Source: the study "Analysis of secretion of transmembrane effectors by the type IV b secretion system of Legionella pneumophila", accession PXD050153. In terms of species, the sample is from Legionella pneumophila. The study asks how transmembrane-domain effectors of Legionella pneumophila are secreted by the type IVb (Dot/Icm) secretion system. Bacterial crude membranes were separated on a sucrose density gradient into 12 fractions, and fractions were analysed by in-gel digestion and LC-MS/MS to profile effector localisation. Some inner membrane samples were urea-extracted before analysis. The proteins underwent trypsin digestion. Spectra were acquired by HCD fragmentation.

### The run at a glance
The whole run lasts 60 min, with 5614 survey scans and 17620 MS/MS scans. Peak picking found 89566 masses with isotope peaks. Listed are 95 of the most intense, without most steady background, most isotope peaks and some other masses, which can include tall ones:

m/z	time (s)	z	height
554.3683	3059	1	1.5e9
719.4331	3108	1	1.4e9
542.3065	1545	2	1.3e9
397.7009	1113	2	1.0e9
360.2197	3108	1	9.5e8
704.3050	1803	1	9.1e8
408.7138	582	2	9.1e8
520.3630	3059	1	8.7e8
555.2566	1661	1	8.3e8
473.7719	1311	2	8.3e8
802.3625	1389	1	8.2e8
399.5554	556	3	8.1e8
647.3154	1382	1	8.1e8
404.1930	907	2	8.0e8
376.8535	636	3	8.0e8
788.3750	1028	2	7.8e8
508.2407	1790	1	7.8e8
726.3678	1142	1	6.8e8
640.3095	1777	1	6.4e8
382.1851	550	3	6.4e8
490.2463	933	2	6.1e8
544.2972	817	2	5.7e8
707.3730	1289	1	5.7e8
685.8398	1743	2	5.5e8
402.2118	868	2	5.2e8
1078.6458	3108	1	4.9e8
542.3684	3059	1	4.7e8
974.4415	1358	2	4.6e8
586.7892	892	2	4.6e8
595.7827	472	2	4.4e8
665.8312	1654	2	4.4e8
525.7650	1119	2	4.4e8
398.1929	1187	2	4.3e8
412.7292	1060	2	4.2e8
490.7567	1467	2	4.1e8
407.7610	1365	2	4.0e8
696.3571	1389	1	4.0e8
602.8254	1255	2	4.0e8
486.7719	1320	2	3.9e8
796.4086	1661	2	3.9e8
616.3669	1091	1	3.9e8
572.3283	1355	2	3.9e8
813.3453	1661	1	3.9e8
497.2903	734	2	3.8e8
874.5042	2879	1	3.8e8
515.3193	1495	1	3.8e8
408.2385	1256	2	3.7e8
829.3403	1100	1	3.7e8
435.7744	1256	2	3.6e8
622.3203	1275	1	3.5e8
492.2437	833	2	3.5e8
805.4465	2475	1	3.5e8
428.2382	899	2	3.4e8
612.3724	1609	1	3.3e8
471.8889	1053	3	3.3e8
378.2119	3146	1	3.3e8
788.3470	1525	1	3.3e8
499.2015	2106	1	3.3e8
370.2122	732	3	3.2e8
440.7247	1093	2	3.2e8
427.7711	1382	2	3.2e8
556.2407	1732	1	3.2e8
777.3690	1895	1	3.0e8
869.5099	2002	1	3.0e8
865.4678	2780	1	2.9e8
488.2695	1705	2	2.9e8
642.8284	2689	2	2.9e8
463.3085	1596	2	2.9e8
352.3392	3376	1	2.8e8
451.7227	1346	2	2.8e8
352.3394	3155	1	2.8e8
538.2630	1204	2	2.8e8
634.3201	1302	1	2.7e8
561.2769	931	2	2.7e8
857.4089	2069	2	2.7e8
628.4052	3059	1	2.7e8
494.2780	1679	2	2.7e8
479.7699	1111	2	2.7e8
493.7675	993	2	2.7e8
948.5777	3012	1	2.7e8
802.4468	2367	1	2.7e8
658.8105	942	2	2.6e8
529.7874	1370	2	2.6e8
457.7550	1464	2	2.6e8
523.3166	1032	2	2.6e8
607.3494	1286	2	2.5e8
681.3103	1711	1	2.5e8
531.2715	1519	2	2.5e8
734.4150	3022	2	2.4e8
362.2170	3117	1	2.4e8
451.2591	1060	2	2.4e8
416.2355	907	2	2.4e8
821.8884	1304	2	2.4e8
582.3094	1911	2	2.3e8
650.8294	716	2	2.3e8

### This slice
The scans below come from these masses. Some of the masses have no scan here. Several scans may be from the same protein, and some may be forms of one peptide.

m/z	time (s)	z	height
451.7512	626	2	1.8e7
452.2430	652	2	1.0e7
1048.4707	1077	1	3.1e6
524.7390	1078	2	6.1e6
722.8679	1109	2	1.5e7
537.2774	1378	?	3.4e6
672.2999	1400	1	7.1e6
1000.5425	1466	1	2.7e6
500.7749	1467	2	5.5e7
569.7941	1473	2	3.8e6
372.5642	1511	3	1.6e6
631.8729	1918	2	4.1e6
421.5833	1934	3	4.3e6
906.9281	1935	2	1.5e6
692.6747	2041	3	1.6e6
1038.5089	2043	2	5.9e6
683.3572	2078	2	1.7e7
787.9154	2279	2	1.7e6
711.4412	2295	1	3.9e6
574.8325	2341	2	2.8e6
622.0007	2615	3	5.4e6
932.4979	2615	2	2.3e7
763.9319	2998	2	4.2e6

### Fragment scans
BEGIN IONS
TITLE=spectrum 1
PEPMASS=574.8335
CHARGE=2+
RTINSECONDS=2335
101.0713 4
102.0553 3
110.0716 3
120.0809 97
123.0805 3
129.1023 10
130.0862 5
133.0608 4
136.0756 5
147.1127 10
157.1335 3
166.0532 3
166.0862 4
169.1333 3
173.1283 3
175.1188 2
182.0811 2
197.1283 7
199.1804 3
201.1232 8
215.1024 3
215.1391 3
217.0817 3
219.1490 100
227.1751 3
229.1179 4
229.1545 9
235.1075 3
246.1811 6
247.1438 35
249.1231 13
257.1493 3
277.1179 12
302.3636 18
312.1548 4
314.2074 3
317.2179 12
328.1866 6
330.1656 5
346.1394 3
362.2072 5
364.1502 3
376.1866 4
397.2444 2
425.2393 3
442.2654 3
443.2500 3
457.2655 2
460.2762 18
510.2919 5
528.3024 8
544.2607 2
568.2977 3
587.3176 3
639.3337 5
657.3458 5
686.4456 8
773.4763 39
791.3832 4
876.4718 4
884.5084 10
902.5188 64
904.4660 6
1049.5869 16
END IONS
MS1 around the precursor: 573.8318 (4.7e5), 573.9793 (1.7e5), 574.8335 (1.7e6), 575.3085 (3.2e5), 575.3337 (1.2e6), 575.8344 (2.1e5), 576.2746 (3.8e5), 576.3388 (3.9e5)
What each peak is:
- 147.1127: y1
- 246.1811: y2
- 317.2179: y3
- 460.2762: y4
- 686.4456: y6
- 773.4763: y7
- 902.5188: y8
- 1049.5869: y9
- 247.1438: b2
- 376.1866: b3
- 129.1023: y1-H2O
- 130.0862: y1-NH3
- 229.1545: y2-NH3
- 442.2654: y4-H2O
- 443.2500: y4-NH3
- 884.5084: y8-H2O
- 219.1490: a2
- 173.1283: internal SL-CO
- 199.1804: internal LI-CO
- 201.1232: internal SL
- 215.1024: internal E[Methyl]A
- 217.0817: internal ES
- 227.1751: internal LI
- 249.1231: internal FE-CO
- 257.1493: internal IE[Methyl]
- 277.1179: internal FE
- 312.1548: internal ESL-H2O
- 314.2074: internal SLI
- 328.1866: internal IE[Methyl]A
- 330.1656: internal ESL
- 346.1394: internal FES-H2O
- 364.1502: internal FES
- 457.2655: internal SLIE[Methyl]
- 102.0553: imm E
- 120.0809: imm F
Best hit: VFESLIE[Methyl]AVK, 0.90
Source protein: LemA family protein (JBJ86_13905, A0A128R0K6)

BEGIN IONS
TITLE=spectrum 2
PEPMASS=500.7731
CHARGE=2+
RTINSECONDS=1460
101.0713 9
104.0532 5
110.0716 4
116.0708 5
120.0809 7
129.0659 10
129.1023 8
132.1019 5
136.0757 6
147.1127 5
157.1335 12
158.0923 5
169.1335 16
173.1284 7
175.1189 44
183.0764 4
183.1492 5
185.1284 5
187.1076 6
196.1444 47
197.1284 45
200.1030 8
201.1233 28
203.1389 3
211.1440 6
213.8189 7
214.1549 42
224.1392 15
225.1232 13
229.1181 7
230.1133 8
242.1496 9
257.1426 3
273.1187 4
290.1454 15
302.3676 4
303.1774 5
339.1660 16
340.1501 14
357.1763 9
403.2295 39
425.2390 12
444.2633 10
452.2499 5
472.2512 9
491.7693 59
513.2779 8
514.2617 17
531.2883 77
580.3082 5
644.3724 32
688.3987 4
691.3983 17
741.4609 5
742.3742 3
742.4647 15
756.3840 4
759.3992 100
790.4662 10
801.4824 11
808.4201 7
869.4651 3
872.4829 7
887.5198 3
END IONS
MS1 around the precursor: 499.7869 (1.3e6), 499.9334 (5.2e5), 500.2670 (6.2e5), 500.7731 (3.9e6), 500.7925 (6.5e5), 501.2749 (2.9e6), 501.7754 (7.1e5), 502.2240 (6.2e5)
What each peak is:
- 175.1189: y1
- 290.1454: y2
- 403.2295: y3
- 531.2883: y4
- 644.3724: y5
- 759.3992: y6
- 872.4829: y7
- 242.1496: b2
- 357.1763: b3
- 158.0923: y1-NH3
- 273.1187: y2-NH3
- 513.2779: y4-H2O
- 514.2617: y4-NH3
- 257.1426: y4-H2O 2+
- 742.3742: y6-NH3
- 224.1392: b2-H2O
- 225.1232: b2-NH3
- 339.1660: b3-H2O
- 340.1501: b3-NH3
- 452.2499: b4-H2O
- 580.3082: b5-H2O
- 808.4201: b7-H2O
- 101.0713: a1
- 214.1549: a2
- 491.7693: parent-H2O 2+
- 201.1233: internal ID-CO
- 229.1181: internal ID
Best hit: QIDIQLDR, 0.99
Source protein: LemA family protein (JBJ86_13905, A0A128R0K6)

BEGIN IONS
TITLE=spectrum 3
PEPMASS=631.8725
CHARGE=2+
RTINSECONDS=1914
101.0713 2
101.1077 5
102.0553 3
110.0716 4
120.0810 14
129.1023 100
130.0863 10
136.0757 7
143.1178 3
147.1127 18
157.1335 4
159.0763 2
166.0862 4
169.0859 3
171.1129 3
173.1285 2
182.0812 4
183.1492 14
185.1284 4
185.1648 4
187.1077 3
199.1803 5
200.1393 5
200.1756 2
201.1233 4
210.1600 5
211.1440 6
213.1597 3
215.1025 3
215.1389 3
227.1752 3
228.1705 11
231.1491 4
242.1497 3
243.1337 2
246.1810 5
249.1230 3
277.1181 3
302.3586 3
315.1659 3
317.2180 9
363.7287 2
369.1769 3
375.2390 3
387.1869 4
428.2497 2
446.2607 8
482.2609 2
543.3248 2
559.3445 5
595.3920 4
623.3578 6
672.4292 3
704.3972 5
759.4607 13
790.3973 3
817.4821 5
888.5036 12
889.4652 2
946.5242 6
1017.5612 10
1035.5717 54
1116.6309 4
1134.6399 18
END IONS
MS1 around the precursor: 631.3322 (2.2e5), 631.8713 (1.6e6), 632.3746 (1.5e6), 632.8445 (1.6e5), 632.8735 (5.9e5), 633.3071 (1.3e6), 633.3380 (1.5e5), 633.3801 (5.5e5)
Against scan 1, this peptide measures about 114.08 Da heavier. The peaks in common include scan 1's y1, y2 and y3.
What each peak is:
- 147.1127: y1
- 246.1810: y2
- 317.2180: y3
- 446.2607: y4
- 559.3445: y5
- 672.4292: y6
- 759.4607: y7
- 888.5036: y8
- 1035.5717: y9
- 1134.6399: y10
- 228.1705: b2
- 375.2390: b3
- 704.3972: b6
- 817.4821: b7
- 946.5242: b8
- 1017.5612: b9
- 1116.6309: b10
- 129.1023: y1-H2O
- 130.0863: y1-NH3
- 428.2497: y4-H2O
- 210.1600: b2-H2O
- 211.1440: b2-NH3
- 101.1077: a1
- 200.1756: a2
- 623.3578: parent-NH3 2+
- 143.1178: internal AV-CO
- 171.1129: internal AV
- 173.1285: internal SL-CO
- 199.1803: internal LI-CO
- 201.1233: internal SL
- 215.1389: internal IE-CO
- 227.1752: internal LI
- 243.1337: internal IE
- 249.1230: internal FE-CO
- 277.1181: internal FE
- 102.0553: imm E
- 120.0810: imm F
Best hit: KVFESLIEAVK, 0.99
Source protein: LemA family protein (JBJ86_13905, A0A128R0K6)

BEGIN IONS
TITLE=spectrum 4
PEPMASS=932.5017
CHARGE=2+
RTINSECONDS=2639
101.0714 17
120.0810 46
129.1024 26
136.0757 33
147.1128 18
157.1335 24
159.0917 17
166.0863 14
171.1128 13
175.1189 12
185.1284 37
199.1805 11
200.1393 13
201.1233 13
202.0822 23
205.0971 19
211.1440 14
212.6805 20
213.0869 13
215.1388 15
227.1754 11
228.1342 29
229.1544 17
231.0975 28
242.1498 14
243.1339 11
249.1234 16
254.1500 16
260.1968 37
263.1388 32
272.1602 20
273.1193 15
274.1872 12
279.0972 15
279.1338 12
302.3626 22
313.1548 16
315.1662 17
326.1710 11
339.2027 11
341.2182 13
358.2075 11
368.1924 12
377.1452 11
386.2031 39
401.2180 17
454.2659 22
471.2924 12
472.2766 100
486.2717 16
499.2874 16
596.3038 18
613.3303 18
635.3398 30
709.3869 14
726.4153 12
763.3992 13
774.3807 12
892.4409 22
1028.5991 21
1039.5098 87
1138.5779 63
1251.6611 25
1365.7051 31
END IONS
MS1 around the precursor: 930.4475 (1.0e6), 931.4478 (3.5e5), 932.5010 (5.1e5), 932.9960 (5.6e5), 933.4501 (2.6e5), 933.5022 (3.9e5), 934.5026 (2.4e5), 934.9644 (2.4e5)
What each peak is:
- 147.1128: y1
- 260.1968: y2
- 472.2766: y4
- 635.3398: y5
- 763.3992: y6
- 892.4409: y7
- 1039.5098: y8
- 1138.5779: y9
- 1251.6611: y10
- 1365.7051: y11
- 185.1284: b2
- 272.1602: b3
- 386.2031: b4
- 499.2874: b5
- 613.3303: b6
- 726.4153: b7
- 129.1024: y1-H2O
- 454.2659: y4-H2O
- 254.1500: b3-H2O
- 368.1924: b4-H2O
- 596.3038: b6-NH3
- 709.3869: b7-NH3
- 157.1335: a2
- 358.2075: a4
- 471.2924: a5
- 200.1393: internal NL-CO
- 202.0822: internal SN
- 213.0869: internal PD
- 228.1342: internal NL
- 273.1193: internal ASN
- 315.1662: internal SNL
- 326.1710: internal PDL
- 341.2182: internal LNL
- 101.0714: imm Q
- 120.0810: imm F
- 136.0757: imm Y
Best hit: IASNLNLVFEQYPDLK, 0.90
Source protein: LemA family protein (JBJ86_13905, A0A128R0K6)

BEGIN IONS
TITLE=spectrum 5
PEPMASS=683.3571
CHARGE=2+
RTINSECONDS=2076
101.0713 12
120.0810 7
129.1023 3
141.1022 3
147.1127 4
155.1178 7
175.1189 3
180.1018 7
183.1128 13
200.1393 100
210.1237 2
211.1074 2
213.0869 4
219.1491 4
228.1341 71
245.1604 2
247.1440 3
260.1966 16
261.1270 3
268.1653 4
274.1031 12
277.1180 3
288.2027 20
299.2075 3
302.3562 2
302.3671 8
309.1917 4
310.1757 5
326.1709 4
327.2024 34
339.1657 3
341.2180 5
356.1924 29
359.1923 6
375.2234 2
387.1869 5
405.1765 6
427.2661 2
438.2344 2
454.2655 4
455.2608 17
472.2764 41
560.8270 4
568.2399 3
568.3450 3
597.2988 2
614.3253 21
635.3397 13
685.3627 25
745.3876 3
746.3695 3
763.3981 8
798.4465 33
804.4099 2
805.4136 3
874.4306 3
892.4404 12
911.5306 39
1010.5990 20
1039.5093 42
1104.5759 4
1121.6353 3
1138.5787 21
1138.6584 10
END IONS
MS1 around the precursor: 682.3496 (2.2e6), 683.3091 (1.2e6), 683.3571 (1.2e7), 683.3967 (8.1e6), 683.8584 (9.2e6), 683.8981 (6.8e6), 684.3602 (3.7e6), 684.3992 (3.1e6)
Relative to scan 4, this peptide measures about 498.29 Da lighter. Shared peaks include that scan's y1, y2, y4, y5, y6, y7, y8 and y9.
What each peak is:
- 147.1127: y1
- 260.1966: y2
- 375.2234: y3
- 472.2764: y4
- 635.3397: y5
- 763.3981: y6
- 892.4404: y7
- 1039.5093: y8
- 1138.5787: y9
- 228.1341: b2
- 327.2024: b3
- 129.1023: y1-H2O
- 454.2655: y4-H2O
- 745.3876: y6-H2O
- 746.3695: y6-NH3
- 874.4306: y7-H2O
- 210.1237: b2-H2O
- 211.1074: b2-NH3
- 309.1917: b3-H2O
- 310.1757: b3-NH3
- 200.1393: a2
- 299.2075: a3
- 213.0869: internal PD
- 219.1491: internal VF-CO
- 247.1440: internal VF
- 277.1180: internal FE
- 326.1709: internal PDL
- 405.1765: internal FEQ
- 568.2399: internal FEQY
- 101.0713: imm Q
- 120.0810: imm F
Best hit: NLVFEQYPDLK, 0.99
Source protein: LemA family protein (JBJ86_13905, A0A128R0K6)

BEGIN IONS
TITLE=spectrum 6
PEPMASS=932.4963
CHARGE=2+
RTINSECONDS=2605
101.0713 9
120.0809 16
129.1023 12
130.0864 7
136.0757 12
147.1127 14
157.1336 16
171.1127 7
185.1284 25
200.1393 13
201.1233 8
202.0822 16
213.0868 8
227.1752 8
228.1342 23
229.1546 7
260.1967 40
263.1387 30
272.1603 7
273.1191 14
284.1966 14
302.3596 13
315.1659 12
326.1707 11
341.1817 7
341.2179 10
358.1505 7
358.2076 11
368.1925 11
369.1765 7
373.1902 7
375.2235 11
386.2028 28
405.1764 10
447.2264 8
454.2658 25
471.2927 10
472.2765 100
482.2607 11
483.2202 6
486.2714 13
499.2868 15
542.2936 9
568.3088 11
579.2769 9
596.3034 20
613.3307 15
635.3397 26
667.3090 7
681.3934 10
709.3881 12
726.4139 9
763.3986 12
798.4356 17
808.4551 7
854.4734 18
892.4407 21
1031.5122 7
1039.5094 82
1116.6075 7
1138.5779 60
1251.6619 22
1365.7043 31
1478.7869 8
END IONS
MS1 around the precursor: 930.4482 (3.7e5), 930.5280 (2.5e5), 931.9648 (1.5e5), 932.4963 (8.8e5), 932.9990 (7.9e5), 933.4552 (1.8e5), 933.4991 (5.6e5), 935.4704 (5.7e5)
Same precursor as scan 4. The peaks in common include scan 4's y4, y5, y6, y7, y8, y9, y10 and y11.
What each peak is:
- 147.1127: y1
- 260.1967: y2
- 375.2235: y3
- 472.2765: y4
- 635.3397: y5
- 763.3986: y6
- 892.4407: y7
- 1039.5094: y8
- 1138.5779: y9
- 1251.6619: y10
- 1365.7043: y11
- 1478.7869: y12
- 185.1284: b2
- 272.1603: b3
- 386.2028: b4
- 499.2868: b5
- 613.3307: b6
- 726.4139: b7
- 129.1023: y1-H2O
- 130.0864: y1-NH3
- 454.2658: y4-H2O
- 368.1925: b4-H2O
- 369.1765: b4-NH3
- 482.2607: b5-NH3
- 596.3034: b6-NH3
- 709.3881: b7-NH3
- 808.4551: b8-NH3
- 157.1336: a2
- 358.2076: a4
- 471.2927: a5
- 200.1393: internal NL-CO
- 202.0822: internal SN
- 213.0868: internal PD
- 228.1342: internal NL
- 273.1191: internal ASN
- 315.1659: internal SNL
- 326.1707: internal PDL
- 341.2179: internal LNL
- 405.1764: internal FEQ
- 101.0713: imm Q
- 120.0809: imm F
- 136.0757: imm Y
Best hit: IASNLNLVFEQYPDLK, 0.99
Source protein: LemA family protein (JBJ86_13905, A0A128R0K6)

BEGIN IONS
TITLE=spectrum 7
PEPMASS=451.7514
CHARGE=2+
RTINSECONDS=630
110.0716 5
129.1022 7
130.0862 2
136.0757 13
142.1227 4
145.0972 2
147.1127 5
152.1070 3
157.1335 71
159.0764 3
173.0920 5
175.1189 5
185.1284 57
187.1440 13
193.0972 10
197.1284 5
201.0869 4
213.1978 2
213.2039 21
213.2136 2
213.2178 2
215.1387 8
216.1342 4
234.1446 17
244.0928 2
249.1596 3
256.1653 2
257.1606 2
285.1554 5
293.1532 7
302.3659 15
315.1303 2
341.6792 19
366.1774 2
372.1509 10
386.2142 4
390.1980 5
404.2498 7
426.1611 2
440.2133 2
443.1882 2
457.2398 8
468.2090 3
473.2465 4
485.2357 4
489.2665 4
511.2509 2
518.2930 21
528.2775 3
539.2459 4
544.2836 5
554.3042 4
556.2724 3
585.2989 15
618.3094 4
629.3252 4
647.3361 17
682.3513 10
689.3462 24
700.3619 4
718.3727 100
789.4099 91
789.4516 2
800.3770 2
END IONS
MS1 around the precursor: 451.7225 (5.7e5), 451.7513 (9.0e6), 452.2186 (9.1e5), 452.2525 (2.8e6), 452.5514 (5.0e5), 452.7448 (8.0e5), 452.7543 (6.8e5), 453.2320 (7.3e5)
What each peak is:
- 147.1127: y1
- 234.1446: y2
- 404.2498: y4
- 518.2930: y5
- 647.3361: y6
- 718.3727: y7
- 789.4099: y8
- 185.1284: b2
- 256.1653: b3
- 556.2724: b6
- 129.1022: y1-H2O
- 130.0862: y1-NH3
- 216.1342: y2-H2O
- 629.3252: y6-H2O
- 700.3619: y7-H2O
- 539.2459: b6-NH3
- 157.1335: a2
- 528.2775: a6
- 173.0920: internal AE-CO
- 201.0869: internal AE
- 244.0928: internal EN
- 285.1554: internal NGI
- 315.1303: internal AEN
- 372.1509: internal AENG
Best hit: IAAENGISK, 0.99
Source protein: LemA family protein (JBJ86_13905, A0A128R0K6)

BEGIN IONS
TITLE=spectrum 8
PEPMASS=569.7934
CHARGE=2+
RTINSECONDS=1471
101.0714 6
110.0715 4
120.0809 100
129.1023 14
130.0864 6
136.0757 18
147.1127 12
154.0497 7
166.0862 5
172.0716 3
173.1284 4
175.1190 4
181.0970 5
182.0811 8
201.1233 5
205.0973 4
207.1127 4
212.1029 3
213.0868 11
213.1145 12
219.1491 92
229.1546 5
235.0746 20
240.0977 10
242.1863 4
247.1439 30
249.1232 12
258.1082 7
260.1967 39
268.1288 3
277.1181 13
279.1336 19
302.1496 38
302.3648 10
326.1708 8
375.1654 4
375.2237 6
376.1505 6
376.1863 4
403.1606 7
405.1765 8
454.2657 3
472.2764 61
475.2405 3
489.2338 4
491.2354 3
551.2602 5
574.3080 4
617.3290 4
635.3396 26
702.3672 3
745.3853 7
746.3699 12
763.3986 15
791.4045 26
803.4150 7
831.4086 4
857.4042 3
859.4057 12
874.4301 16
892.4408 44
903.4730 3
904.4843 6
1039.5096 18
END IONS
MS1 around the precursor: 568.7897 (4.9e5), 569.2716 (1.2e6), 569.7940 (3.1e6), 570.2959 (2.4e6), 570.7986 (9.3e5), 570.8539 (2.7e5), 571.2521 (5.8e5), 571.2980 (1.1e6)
Relative to scan 5, the neutral mass is about 227.13 Da lighter. Recurring here: scan 5's y1, y2, y3, y4, y5, y6, y7 and y8.
What each peak is:
- 147.1127: y1
- 260.1967: y2
- 375.2237: y3
- 472.2764: y4
- 635.3396: y5
- 763.3986: y6
- 892.4408: y7
- 1039.5096: y8
- 247.1439: b2
- 376.1863: b3
- 129.1023: y1-H2O
- 130.0864: y1-NH3
- 242.1863: y2-H2O
- 454.2657: y4-H2O
- 617.3290: y5-H2O
- 745.3853: y6-H2O
- 746.3699: y6-NH3
- 874.4301: y7-H2O
- 219.1491: a2
- 213.0868: internal PD
- 240.0977: internal EQ-H2O
- 249.1232: internal FE-CO
- 258.1082: internal EQ
- 277.1181: internal FE
- 326.1708: internal PDL
- 376.1505: internal YPD
- 405.1765: internal FEQ
- 489.2338: internal YPDL
- 101.0714: imm Q
- 120.0809: imm F
- 136.0757: imm Y
Best hit: VFEQYPDLK, 0.99
Source protein: LemA family protein (JBJ86_13905, A0A128R0K6)

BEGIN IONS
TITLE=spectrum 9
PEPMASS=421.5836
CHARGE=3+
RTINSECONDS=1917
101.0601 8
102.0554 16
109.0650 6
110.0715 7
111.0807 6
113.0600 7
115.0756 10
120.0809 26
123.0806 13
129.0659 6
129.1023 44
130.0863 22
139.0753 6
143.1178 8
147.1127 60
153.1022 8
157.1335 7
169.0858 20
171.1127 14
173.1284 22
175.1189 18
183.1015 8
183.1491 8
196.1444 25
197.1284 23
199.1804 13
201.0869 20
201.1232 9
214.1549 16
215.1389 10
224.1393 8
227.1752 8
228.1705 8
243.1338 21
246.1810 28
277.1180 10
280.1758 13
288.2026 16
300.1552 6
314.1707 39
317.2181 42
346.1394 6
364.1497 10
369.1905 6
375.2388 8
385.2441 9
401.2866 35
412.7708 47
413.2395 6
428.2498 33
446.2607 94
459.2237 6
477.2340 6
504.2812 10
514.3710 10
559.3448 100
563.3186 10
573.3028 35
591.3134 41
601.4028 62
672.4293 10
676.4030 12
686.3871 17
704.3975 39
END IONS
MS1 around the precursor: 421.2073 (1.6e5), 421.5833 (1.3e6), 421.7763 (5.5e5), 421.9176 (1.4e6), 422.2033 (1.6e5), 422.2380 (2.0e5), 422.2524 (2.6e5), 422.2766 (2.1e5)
The same neutral mass as scan 3, at another charge and at about the same time. The peaks in common include scan 3's b3, b6, y1, y2, y3, y4, y5 and y6.
What each peak is:
- 147.1127: y1
- 246.1810: y2
- 317.2181: y3
- 446.2607: y4
- 559.3448: y5
- 280.1758: y5 2+
- 672.4293: y6
- 228.1705: b2
- 375.2388: b3
- 504.2812: b4
- 591.3134: b5
- 704.3975: b6
- 129.1023: y1-H2O
- 130.0863: y1-NH3
- 428.2498: y4-H2O
- 573.3028: b5-H2O
- 686.3871: b6-H2O
- 563.3186: a5
- 676.4030: a6
- 143.1178: internal AV-CO
- 171.1127: internal AV
- 173.1284: internal SL-CO
- 199.1804: internal LI-CO
- 201.0869: internal EA
- 201.1232: internal SL
- 215.1389: internal IE-CO
- 227.1752: internal LI
- 243.1338: internal IE
- 277.1180: internal FE
- 300.1552: internal EAV
- 314.1707: internal IEA
- 346.1394: internal FES-H2O
- 364.1497: internal FES
- 413.2395: internal IEAV
- 477.2340: internal FESL
- 102.0554: imm E
- 120.0809: imm F
Best hit: KVFESLIEAVK, 0.99
Source protein: LemA family protein (JBJ86_13905, A0A128R0K6)

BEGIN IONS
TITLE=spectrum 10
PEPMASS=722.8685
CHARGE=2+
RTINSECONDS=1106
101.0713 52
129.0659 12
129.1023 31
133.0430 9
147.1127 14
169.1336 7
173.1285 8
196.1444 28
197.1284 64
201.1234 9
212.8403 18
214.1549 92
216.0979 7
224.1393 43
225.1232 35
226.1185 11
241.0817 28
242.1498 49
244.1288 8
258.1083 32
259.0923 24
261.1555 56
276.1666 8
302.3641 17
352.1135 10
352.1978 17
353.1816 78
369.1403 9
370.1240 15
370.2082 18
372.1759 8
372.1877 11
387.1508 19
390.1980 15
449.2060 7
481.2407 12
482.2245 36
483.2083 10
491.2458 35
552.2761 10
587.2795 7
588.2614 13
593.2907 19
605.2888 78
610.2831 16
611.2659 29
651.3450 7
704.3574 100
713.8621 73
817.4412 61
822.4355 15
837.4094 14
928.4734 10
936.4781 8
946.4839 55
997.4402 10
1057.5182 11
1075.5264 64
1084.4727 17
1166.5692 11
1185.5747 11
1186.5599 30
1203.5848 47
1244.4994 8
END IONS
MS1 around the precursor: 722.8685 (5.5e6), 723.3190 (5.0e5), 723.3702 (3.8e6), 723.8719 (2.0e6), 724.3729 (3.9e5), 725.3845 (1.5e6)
What each peak is:
- 147.1127: y1
- 261.1555: y2
- 390.1980: y3
- 491.2458: y4
- 605.2888: y5
- 704.3574: y6
- 817.4412: y7
- 946.4839: y8
- 1075.5264: y9
- 1203.5848: y10
- 242.1498: b2
- 370.2082: b3
- 129.1023: y1-H2O
- 244.1288: y2-NH3
- 372.1877: y3-H2O
- 587.2795: y5-H2O
- 588.2614: y5-NH3
- 928.4734: y8-H2O
- 1057.5182: y9-H2O
- 1185.5747: y10-H2O
- 1186.5599: y10-NH3
- 593.2907: y10-H2O 2+
- 224.1393: b2-H2O
- 225.1232: b2-NH3
- 352.1978: b3-H2O
- 353.1816: b3-NH3
- 481.2407: b4-H2O
- 482.2245: b4-NH3
- 610.2831: b5-H2O
- 611.2659: b5-NH3
- 822.4355: b7-H2O
- 936.4781: b8-H2O
- 1166.5692: b10-H2O
- 101.0713: a1
- 214.1549: a2
- 713.8621: parent-H2O 2+
- 216.0979: internal NT
- 241.0817: internal EE-H2O
- 258.1083: internal QE
- 259.0923: internal EE
- 369.1403: internal QEE-H2O
- 372.1759: internal EEI
- 387.1508: internal QEE
Best hit: QLQEEIVNTENK, 0.99
Source protein: LemA family protein (JBJ86_13905, A0A128R0K6)

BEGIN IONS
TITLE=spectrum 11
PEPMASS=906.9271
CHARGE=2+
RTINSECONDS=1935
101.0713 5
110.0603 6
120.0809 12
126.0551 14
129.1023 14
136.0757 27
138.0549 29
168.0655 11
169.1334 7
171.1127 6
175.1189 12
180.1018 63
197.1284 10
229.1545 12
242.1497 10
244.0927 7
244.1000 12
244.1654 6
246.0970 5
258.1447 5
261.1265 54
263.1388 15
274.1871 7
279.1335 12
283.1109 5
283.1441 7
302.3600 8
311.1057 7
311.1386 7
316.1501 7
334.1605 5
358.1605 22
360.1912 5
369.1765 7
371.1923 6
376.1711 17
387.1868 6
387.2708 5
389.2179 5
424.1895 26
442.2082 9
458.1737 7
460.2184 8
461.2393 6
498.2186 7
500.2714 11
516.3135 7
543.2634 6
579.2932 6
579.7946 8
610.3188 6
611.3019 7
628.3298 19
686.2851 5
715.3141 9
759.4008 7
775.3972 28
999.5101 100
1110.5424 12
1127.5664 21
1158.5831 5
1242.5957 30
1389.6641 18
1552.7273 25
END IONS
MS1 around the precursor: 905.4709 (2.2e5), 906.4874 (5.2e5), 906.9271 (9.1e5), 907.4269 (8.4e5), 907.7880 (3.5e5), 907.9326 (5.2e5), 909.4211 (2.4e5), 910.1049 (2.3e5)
What each peak is: no ion series assigned
Best hit: unassigned

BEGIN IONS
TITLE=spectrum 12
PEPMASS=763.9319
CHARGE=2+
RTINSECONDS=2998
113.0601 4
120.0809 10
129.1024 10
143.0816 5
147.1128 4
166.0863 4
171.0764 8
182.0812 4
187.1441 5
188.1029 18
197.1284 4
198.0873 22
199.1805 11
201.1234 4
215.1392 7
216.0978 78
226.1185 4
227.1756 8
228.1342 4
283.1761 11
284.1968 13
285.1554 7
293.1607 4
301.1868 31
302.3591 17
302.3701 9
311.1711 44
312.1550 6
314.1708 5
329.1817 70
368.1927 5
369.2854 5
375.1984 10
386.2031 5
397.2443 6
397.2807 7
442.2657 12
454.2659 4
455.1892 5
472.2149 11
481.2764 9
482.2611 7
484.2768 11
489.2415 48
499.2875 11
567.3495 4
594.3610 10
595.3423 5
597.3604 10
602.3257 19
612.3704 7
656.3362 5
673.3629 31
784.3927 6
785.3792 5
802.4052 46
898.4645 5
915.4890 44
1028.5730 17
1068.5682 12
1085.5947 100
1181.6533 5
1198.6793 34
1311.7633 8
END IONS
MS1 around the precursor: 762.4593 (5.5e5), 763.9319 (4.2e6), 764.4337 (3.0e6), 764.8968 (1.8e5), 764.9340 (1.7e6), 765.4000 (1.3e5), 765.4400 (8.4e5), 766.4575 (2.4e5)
What each peak is:
- 147.1128: y1
- 375.1984: y3
- 489.2415: y4
- 602.3257: y5
- 673.3629: y6
- 802.4052: y7
- 915.4890: y8
- 1028.5730: y9
- 1085.5947: y10
- 1198.6793: y11
- 1311.7633: y12
- 216.0978: b2
- 329.1817: b3
- 442.2657: b4
- 499.2875: b5
- 612.3704: b6
- 129.1024: y1-H2O
- 472.2149: y4-NH3
- 656.3362: y6-NH3
- 784.3927: y7-H2O
- 785.3792: y7-NH3
- 898.4645: y8-NH3
- 1068.5682: y10-NH3
- 1181.6533: y11-NH3
- 198.0873: b2-H2O
- 311.1711: b3-H2O
- 312.1550: b3-NH3
- 481.2764: b5-H2O
- 482.2611: b5-NH3
- 594.3610: b6-H2O
- 595.3423: b6-NH3
- 188.1029: a2
- 301.1868: a3
- 187.1441: internal TL-CO
- 197.1284: internal TL-H2O
- 199.1805: internal LI-CO
- 215.1392: internal TL
- 227.1756: internal LI
- 228.1342: internal IN
- 284.1968: internal LIG
- 314.1708: internal IEA
- 397.2807: internal LIGL
Best hit: NTLIGLIEAINNNK, 0.99
Source protein: LemA family protein (JBJ86_13905, A0A128R0K6)

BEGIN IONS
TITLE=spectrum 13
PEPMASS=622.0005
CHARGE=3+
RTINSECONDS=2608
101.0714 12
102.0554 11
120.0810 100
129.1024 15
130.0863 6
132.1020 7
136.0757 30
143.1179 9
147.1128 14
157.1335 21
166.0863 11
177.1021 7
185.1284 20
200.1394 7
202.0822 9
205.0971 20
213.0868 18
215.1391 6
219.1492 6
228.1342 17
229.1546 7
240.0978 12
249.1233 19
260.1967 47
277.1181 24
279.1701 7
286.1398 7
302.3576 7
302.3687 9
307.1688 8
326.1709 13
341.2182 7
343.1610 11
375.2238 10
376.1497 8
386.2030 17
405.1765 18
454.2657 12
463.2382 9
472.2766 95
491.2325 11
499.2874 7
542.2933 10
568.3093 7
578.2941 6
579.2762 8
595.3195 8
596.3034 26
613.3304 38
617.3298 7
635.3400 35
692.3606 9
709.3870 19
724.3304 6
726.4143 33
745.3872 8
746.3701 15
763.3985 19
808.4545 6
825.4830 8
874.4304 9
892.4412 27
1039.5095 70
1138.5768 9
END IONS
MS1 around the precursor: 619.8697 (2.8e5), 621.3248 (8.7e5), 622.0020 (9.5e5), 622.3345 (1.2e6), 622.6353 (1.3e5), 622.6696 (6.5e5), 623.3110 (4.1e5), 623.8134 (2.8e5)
Same neutral mass as scan 6, at another charge and at about the same time. The peaks in common include scan 6's y2, y3, y4, y5, y6, y7, y8 and y9.
What each peak is:
- 147.1128: y1
- 260.1967: y2
- 375.2238: y3
- 472.2766: y4
- 635.3400: y5
- 763.3985: y6
- 892.4412: y7
- 1039.5095: y8
- 1138.5768: y9
- 185.1284: b2
- 386.2030: b4
- 499.2874: b5
- 613.3304: b6
- 726.4143: b7
- 825.4830: b8
- 129.1024: y1-H2O
- 130.0863: y1-NH3
- 454.2657: y4-H2O
- 617.3298: y5-H2O
- 745.3872: y6-H2O
- 746.3701: y6-NH3
- 874.4304: y7-H2O
- 595.3195: b6-H2O
- 596.3034: b6-NH3
- 709.3870: b7-NH3
- 808.4545: b8-NH3
- 157.1335: a2
- 200.1394: internal NL-CO
- 202.0822: internal SN
- 213.0868: internal PD
- 228.1342: internal NL
- 249.1233: internal FE-CO
- 277.1181: internal FE
- 326.1709: internal PDL
- 341.2182: internal LNL
- 376.1497: internal YPD
- 405.1765: internal FEQ
- 101.0714: imm Q
- 102.0554: imm E
- 120.0810: imm F
- 136.0757: imm Y
Best hit: IASNLNLVFEQYPDLK, 0.99
Source protein: LemA family protein (JBJ86_13905, A0A128R0K6)

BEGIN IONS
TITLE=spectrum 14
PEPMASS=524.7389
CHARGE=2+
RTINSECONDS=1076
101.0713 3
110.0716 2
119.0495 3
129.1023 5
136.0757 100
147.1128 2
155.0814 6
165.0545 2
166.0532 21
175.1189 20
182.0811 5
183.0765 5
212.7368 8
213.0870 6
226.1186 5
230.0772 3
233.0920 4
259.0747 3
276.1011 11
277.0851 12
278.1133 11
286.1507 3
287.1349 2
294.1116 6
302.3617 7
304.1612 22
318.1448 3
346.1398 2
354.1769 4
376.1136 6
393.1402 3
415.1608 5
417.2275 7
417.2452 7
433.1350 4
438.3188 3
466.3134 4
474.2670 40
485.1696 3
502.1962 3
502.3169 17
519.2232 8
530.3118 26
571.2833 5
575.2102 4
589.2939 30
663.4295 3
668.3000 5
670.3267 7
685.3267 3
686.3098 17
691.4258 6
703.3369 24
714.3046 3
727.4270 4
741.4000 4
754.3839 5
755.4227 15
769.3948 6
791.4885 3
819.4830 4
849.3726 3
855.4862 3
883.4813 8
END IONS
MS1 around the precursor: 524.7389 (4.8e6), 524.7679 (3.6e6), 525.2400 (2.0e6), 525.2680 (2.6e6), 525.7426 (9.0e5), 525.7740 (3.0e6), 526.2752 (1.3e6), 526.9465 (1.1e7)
What each peak is:
- 175.1189: y1
- 304.1612: y2
- 417.2452: y3
- 474.2670: y4
- 589.2939: y5
- 703.3369: y6
- 183.0765: b2
- 346.1398: b3
- 575.2102: b5
- 286.1507: y2-H2O
- 287.1349: y2-NH3
- 571.2833: y5-H2O
- 685.3267: y6-H2O
- 686.3098: y6-NH3
- 849.3726: y7-NH3
- 155.0814: a2
- 318.1448: a3
- 230.0772: internal ND
- 278.1133: internal YN
- 393.1402: internal YND
- 101.0713: imm Q
- 136.0757: imm Y
Best hit: [Gln->pyro-Glu]-QAYNDGIER, 0.99
Source protein: LemA family protein (JBJ86_13905, A0A128R0K6)

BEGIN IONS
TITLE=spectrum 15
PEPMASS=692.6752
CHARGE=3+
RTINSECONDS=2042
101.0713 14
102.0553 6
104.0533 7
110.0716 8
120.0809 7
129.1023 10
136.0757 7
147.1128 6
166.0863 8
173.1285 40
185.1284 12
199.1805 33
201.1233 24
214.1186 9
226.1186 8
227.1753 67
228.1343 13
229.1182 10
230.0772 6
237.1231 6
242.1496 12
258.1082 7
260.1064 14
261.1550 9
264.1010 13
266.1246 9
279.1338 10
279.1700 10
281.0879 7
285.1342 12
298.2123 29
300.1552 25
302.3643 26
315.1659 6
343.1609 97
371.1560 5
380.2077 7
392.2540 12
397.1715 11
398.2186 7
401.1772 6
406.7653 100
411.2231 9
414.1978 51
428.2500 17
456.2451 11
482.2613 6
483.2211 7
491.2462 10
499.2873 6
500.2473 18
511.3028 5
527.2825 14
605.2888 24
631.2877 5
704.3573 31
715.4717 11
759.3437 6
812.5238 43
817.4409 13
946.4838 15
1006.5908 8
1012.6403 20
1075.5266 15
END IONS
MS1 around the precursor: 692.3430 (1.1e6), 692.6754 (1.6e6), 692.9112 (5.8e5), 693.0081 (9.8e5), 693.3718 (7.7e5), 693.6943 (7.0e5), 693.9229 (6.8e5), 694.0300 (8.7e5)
What each peak is:
- 147.1128: y1
- 261.1550: y2
- 491.2462: y4
- 605.2888: y5
- 704.3573: y6
- 817.4409: y7
- 946.4838: y8
- 1075.5266: y9
- 401.1772: b4
- 500.2473: b5
- 631.2877: b6
- 759.3437: b7
- 129.1023: y1-H2O
- 237.1231: y4-H2O 2+
- 483.2211: b5-NH3
- 101.0713: imm Q
- 102.0553: imm E
- 104.0533: imm M
Best hit: ASQNVMQLQEEIVNTENK picked at isotope +1, 0.99
Source protein: LemA family protein (JBJ86_13905, A0A128R0K6)

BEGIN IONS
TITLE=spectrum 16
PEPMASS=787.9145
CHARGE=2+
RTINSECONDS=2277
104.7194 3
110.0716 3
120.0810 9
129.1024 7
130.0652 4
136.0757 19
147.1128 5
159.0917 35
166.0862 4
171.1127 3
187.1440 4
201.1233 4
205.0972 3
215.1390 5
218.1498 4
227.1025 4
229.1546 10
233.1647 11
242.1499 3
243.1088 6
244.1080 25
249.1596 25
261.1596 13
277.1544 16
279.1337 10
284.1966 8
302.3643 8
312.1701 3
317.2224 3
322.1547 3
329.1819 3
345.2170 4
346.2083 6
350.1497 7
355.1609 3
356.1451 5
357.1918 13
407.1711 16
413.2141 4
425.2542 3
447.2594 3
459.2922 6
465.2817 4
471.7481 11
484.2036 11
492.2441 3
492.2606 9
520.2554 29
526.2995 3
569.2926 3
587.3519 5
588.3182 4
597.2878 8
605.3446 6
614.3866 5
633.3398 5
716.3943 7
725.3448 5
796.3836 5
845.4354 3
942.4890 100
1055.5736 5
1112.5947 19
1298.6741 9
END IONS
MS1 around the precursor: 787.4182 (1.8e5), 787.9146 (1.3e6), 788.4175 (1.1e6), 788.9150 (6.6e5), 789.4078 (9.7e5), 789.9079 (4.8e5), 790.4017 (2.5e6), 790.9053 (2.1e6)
What each peak is:
- 147.1128: y1
- 218.1498: y2
- 346.2083: y3
- 459.2922: y4
- 587.3519: y5
- 716.3943: y6
- 845.4354: y7
- 942.4890: y8
- 471.7481: y8 2+
- 1055.5736: y9
- 1112.5947: y10
- 1298.6741: y11
- 277.1544: b2
- 520.2554: b4
- 633.3398: b5
- 129.1024: y1-H2O
- 201.1233: y2-NH3
- 329.1819: y3-NH3
- 249.1596: a2
- 492.2606: a4
- 605.3446: a5
- 171.1127: internal GL
- 227.1025: internal PE
- 242.1499: internal QI
- 244.1080: internal WG
- 322.1547: internal YW-CO
- 350.1497: internal YW
- 356.1451: internal PEE
- 357.1918: internal WGL
- 407.1711: internal YWG
- 484.2036: internal PEEQ
- 597.2878: internal PEEQI
- 725.3448: internal PEEQIQ
- 136.0757: imm Y
- 159.0917: imm W
Best hit: IYWGLPEEQIQAK, 0.99
Source protein: LemA family protein (JBJ86_13905, A0A128R0K6)

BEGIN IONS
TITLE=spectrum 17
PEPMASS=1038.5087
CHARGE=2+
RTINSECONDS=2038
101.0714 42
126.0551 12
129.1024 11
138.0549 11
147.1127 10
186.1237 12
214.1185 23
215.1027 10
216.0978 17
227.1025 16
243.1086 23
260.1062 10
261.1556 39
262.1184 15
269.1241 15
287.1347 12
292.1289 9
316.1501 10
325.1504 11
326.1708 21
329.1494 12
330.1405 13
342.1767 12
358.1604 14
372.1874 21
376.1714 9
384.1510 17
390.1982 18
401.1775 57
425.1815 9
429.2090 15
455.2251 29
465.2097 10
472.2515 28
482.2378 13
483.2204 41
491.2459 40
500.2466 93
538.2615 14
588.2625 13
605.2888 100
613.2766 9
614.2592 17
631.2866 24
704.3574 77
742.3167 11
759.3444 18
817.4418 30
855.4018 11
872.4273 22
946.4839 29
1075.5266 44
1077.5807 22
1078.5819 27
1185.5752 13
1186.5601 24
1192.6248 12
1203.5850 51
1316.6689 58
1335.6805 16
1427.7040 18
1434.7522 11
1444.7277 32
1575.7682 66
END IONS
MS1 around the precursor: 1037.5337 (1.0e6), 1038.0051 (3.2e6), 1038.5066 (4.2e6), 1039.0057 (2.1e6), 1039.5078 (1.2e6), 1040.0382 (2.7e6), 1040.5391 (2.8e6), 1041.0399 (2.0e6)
What each peak is:
- 147.1127: y1
- 261.1556: y2
- 390.1982: y3
- 491.2459: y4
- 605.2888: y5
- 704.3574: y6
- 817.4418: y7
- 946.4839: y8
- 1075.5266: y9
- 538.2615: y9 2+
- 1203.5850: y10
- 1316.6689: y11
- 1444.7277: y12
- 1575.7682: y13
- 287.1347: b3
- 401.1775: b4
- 500.2466: b5
- 631.2866: b6
- 759.3444: b7
- 872.4273: b8
- 129.1024: y1-H2O
- 372.1874: y3-H2O
- 588.2625: y5-NH3
- 1185.5752: y10-H2O
- 1186.5601: y10-NH3
- 1427.7040: y12-NH3
- 269.1241: b3-H2O
- 384.1510: b4-NH3
- 482.2378: b5-H2O
- 483.2204: b5-NH3
- 613.2766: b6-H2O
- 614.2592: b6-NH3
- 742.3167: b7-NH3
- 855.4018: b8-NH3
- 472.2515: a5
- 186.1237: internal NV-CO
- 214.1185: internal NV
- 216.0978: internal SQ
- 243.1086: internal QN
- 260.1062: internal MQ
- 330.1405: internal SQN
- 342.1767: internal QNV
- 429.2090: internal SQNV
- 101.0714: imm Q
Best hit: ASQNVMQLQEEIVNTENK picked at isotope +1, 0.99
Source protein: LemA family protein (JBJ86_13905, A0A128R0K6)

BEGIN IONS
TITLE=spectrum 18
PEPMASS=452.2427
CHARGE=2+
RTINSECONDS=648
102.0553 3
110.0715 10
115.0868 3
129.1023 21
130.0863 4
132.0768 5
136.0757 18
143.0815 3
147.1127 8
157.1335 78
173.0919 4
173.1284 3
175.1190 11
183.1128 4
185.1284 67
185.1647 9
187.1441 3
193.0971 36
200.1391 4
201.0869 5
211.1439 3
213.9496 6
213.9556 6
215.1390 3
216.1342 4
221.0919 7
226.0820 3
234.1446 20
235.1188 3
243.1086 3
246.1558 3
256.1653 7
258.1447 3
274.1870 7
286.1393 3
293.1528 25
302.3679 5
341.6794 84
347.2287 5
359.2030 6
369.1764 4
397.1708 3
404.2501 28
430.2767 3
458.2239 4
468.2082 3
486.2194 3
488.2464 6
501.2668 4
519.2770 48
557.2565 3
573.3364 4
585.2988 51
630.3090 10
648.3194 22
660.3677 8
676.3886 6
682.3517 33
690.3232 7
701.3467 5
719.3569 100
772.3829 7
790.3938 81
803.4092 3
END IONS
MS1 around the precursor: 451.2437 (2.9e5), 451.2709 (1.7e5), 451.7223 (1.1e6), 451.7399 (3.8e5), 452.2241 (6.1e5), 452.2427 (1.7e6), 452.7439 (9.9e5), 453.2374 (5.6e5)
Compared with scan 7, this peptide measures about 0.98 Da heavier. Recurring here: scan 7's b2, b3, y1, y2 and y4. Moved by the same mass: that scan's b6 to 557.2565, y5 to 519.2770, y6 to 648.3194, y7 to 719.3569, y8 to 790.3938.
What each peak is:
- 147.1127: y1
- 234.1446: y2
- 347.2287: y3
- 404.2501: y4
- 519.2770: y5
- 648.3194: y6
- 719.3569: y7
- 790.3938: y8
- 185.1284: b2
- 256.1653: b3
- 557.2565: b6
- 129.1023: y1-H2O
- 130.0863: y1-NH3
- 216.1342: y2-H2O
- 501.2668: y5-H2O
- 630.3090: y6-H2O
- 701.3467: y7-H2O
- 772.3829: y8-H2O
- 157.1335: a2
- 115.0868: internal AA-CO
- 143.0815: internal AA
- 173.0919: internal AE-CO
- 201.0869: internal AE
- 258.1447: internal GIS
- 286.1393: internal N[Deamidated]GI
- 102.0553: imm E
Best hit: IAAEN[Deamidated]GISK, 0.99
Source protein: LemA family protein (JBJ86_13905, A0A128R0K6)

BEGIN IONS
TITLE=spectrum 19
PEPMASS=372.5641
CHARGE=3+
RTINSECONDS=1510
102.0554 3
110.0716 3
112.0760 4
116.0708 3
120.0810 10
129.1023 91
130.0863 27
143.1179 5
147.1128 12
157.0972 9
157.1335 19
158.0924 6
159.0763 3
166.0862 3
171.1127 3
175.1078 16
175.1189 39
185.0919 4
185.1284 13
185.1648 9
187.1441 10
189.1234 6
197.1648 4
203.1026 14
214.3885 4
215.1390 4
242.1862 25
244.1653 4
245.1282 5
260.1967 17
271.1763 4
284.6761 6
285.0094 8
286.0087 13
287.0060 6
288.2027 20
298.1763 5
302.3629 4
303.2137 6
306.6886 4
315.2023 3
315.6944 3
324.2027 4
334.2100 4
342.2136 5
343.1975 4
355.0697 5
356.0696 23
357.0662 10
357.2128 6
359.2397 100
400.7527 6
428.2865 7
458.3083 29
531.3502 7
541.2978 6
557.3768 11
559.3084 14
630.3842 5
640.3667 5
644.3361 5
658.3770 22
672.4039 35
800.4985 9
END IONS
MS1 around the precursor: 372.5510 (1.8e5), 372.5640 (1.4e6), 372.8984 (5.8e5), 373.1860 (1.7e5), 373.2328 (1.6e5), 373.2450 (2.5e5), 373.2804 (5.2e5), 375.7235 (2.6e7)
What each peak is:
- 175.1189: y1
- 288.2027: y2
- 359.2397: y3
- 458.3083: y4
- 557.3768: y5
- 672.4039: y6
- 800.4985: y7
- 400.7527: y7 2+
- 203.1026: b2
- 559.3084: b5
- 658.3770: b6
- 158.0924: y1-NH3
- 271.1763: y2-NH3
- 342.2136: y3-NH3
- 185.0919: b2-H2O
- 298.1763: b3-H2O
- 541.2978: b5-H2O
- 640.3667: b6-H2O
- 175.1078: a2
- 630.3842: a6
- 143.1179: internal VA-CO
- 157.1335: internal AL-CO
- 171.1127: internal VA
- 185.1284: internal AL
- 187.1441: internal TL-CO
- 215.1390: internal TL
- 242.1862: internal LK
- 343.1975: internal KDV
- 357.2128: internal LKD
Best hit: TTLKDVVALR, 0.99
Source protein: LemA family protein (JBJ86_13905, A0A128R0K6)

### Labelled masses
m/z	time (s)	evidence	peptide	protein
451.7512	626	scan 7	IAAENGISK	LemA family protein (A0A128R0K6)
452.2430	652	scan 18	IAAEN[Deamidated]GISK	LemA family protein (A0A128R0K6)
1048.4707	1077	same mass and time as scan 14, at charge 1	[Gln->pyro-Glu]-QAYNDGIER	LemA family protein (A0A128R0K6)
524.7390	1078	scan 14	[Gln->pyro-Glu]-QAYNDGIER	LemA family protein (A0A128R0K6)
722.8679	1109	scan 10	QLQEEIVNTENK	LemA family protein (A0A128R0K6)
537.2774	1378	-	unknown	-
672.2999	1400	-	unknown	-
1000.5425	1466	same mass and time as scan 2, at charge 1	QIDIQLDR	LemA family protein (A0A128R0K6)
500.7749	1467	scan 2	QIDIQLDR	LemA family protein (A0A128R0K6)
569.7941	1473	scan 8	VFEQYPDLK	LemA family protein (A0A128R0K6)
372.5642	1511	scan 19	TTLKDVVALR	LemA family protein (A0A128R0K6)
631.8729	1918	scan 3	KVFESLIEAVK	LemA family protein (A0A128R0K6)
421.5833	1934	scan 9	KVFESLIEAVK	LemA family protein (A0A128R0K6)
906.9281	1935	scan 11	unknown	-
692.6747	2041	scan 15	ASQNVMQLQEEIVNTENK picked at isotope +1	LemA family protein (A0A128R0K6)
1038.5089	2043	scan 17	ASQNVMQLQEEIVNTENK picked at isotope +1	LemA family protein (A0A128R0K6)
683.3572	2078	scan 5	NLVFEQYPDLK	LemA family protein (A0A128R0K6)
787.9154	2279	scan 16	IYWGLPEEQIQAK	LemA family protein (A0A128R0K6)
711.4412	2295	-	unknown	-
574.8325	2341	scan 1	VFESLIE[Methyl]AVK	LemA family protein (A0A128R0K6)
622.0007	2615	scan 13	IASNLNLVFEQYPDLK	LemA family protein (A0A128R0K6)
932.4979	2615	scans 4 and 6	IASNLNLVFEQYPDLK	LemA family protein (A0A128R0K6)
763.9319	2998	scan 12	NTLIGLIEAINNNK	LemA family protein (A0A128R0K6)

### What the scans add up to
- Scans 1, 2, 3, 4, 5, 6, 7, 8, 9, 10, 12, 13, 14, 15, 16, 17, 18 and 19: 13 peptides of LemA family protein (JBJ86_13905, A0A128R0K6). These scans cover residues 24-37, 39-46, 49-59, 67-76, 92-134, 140-148 and 174-186 of its 193 residues.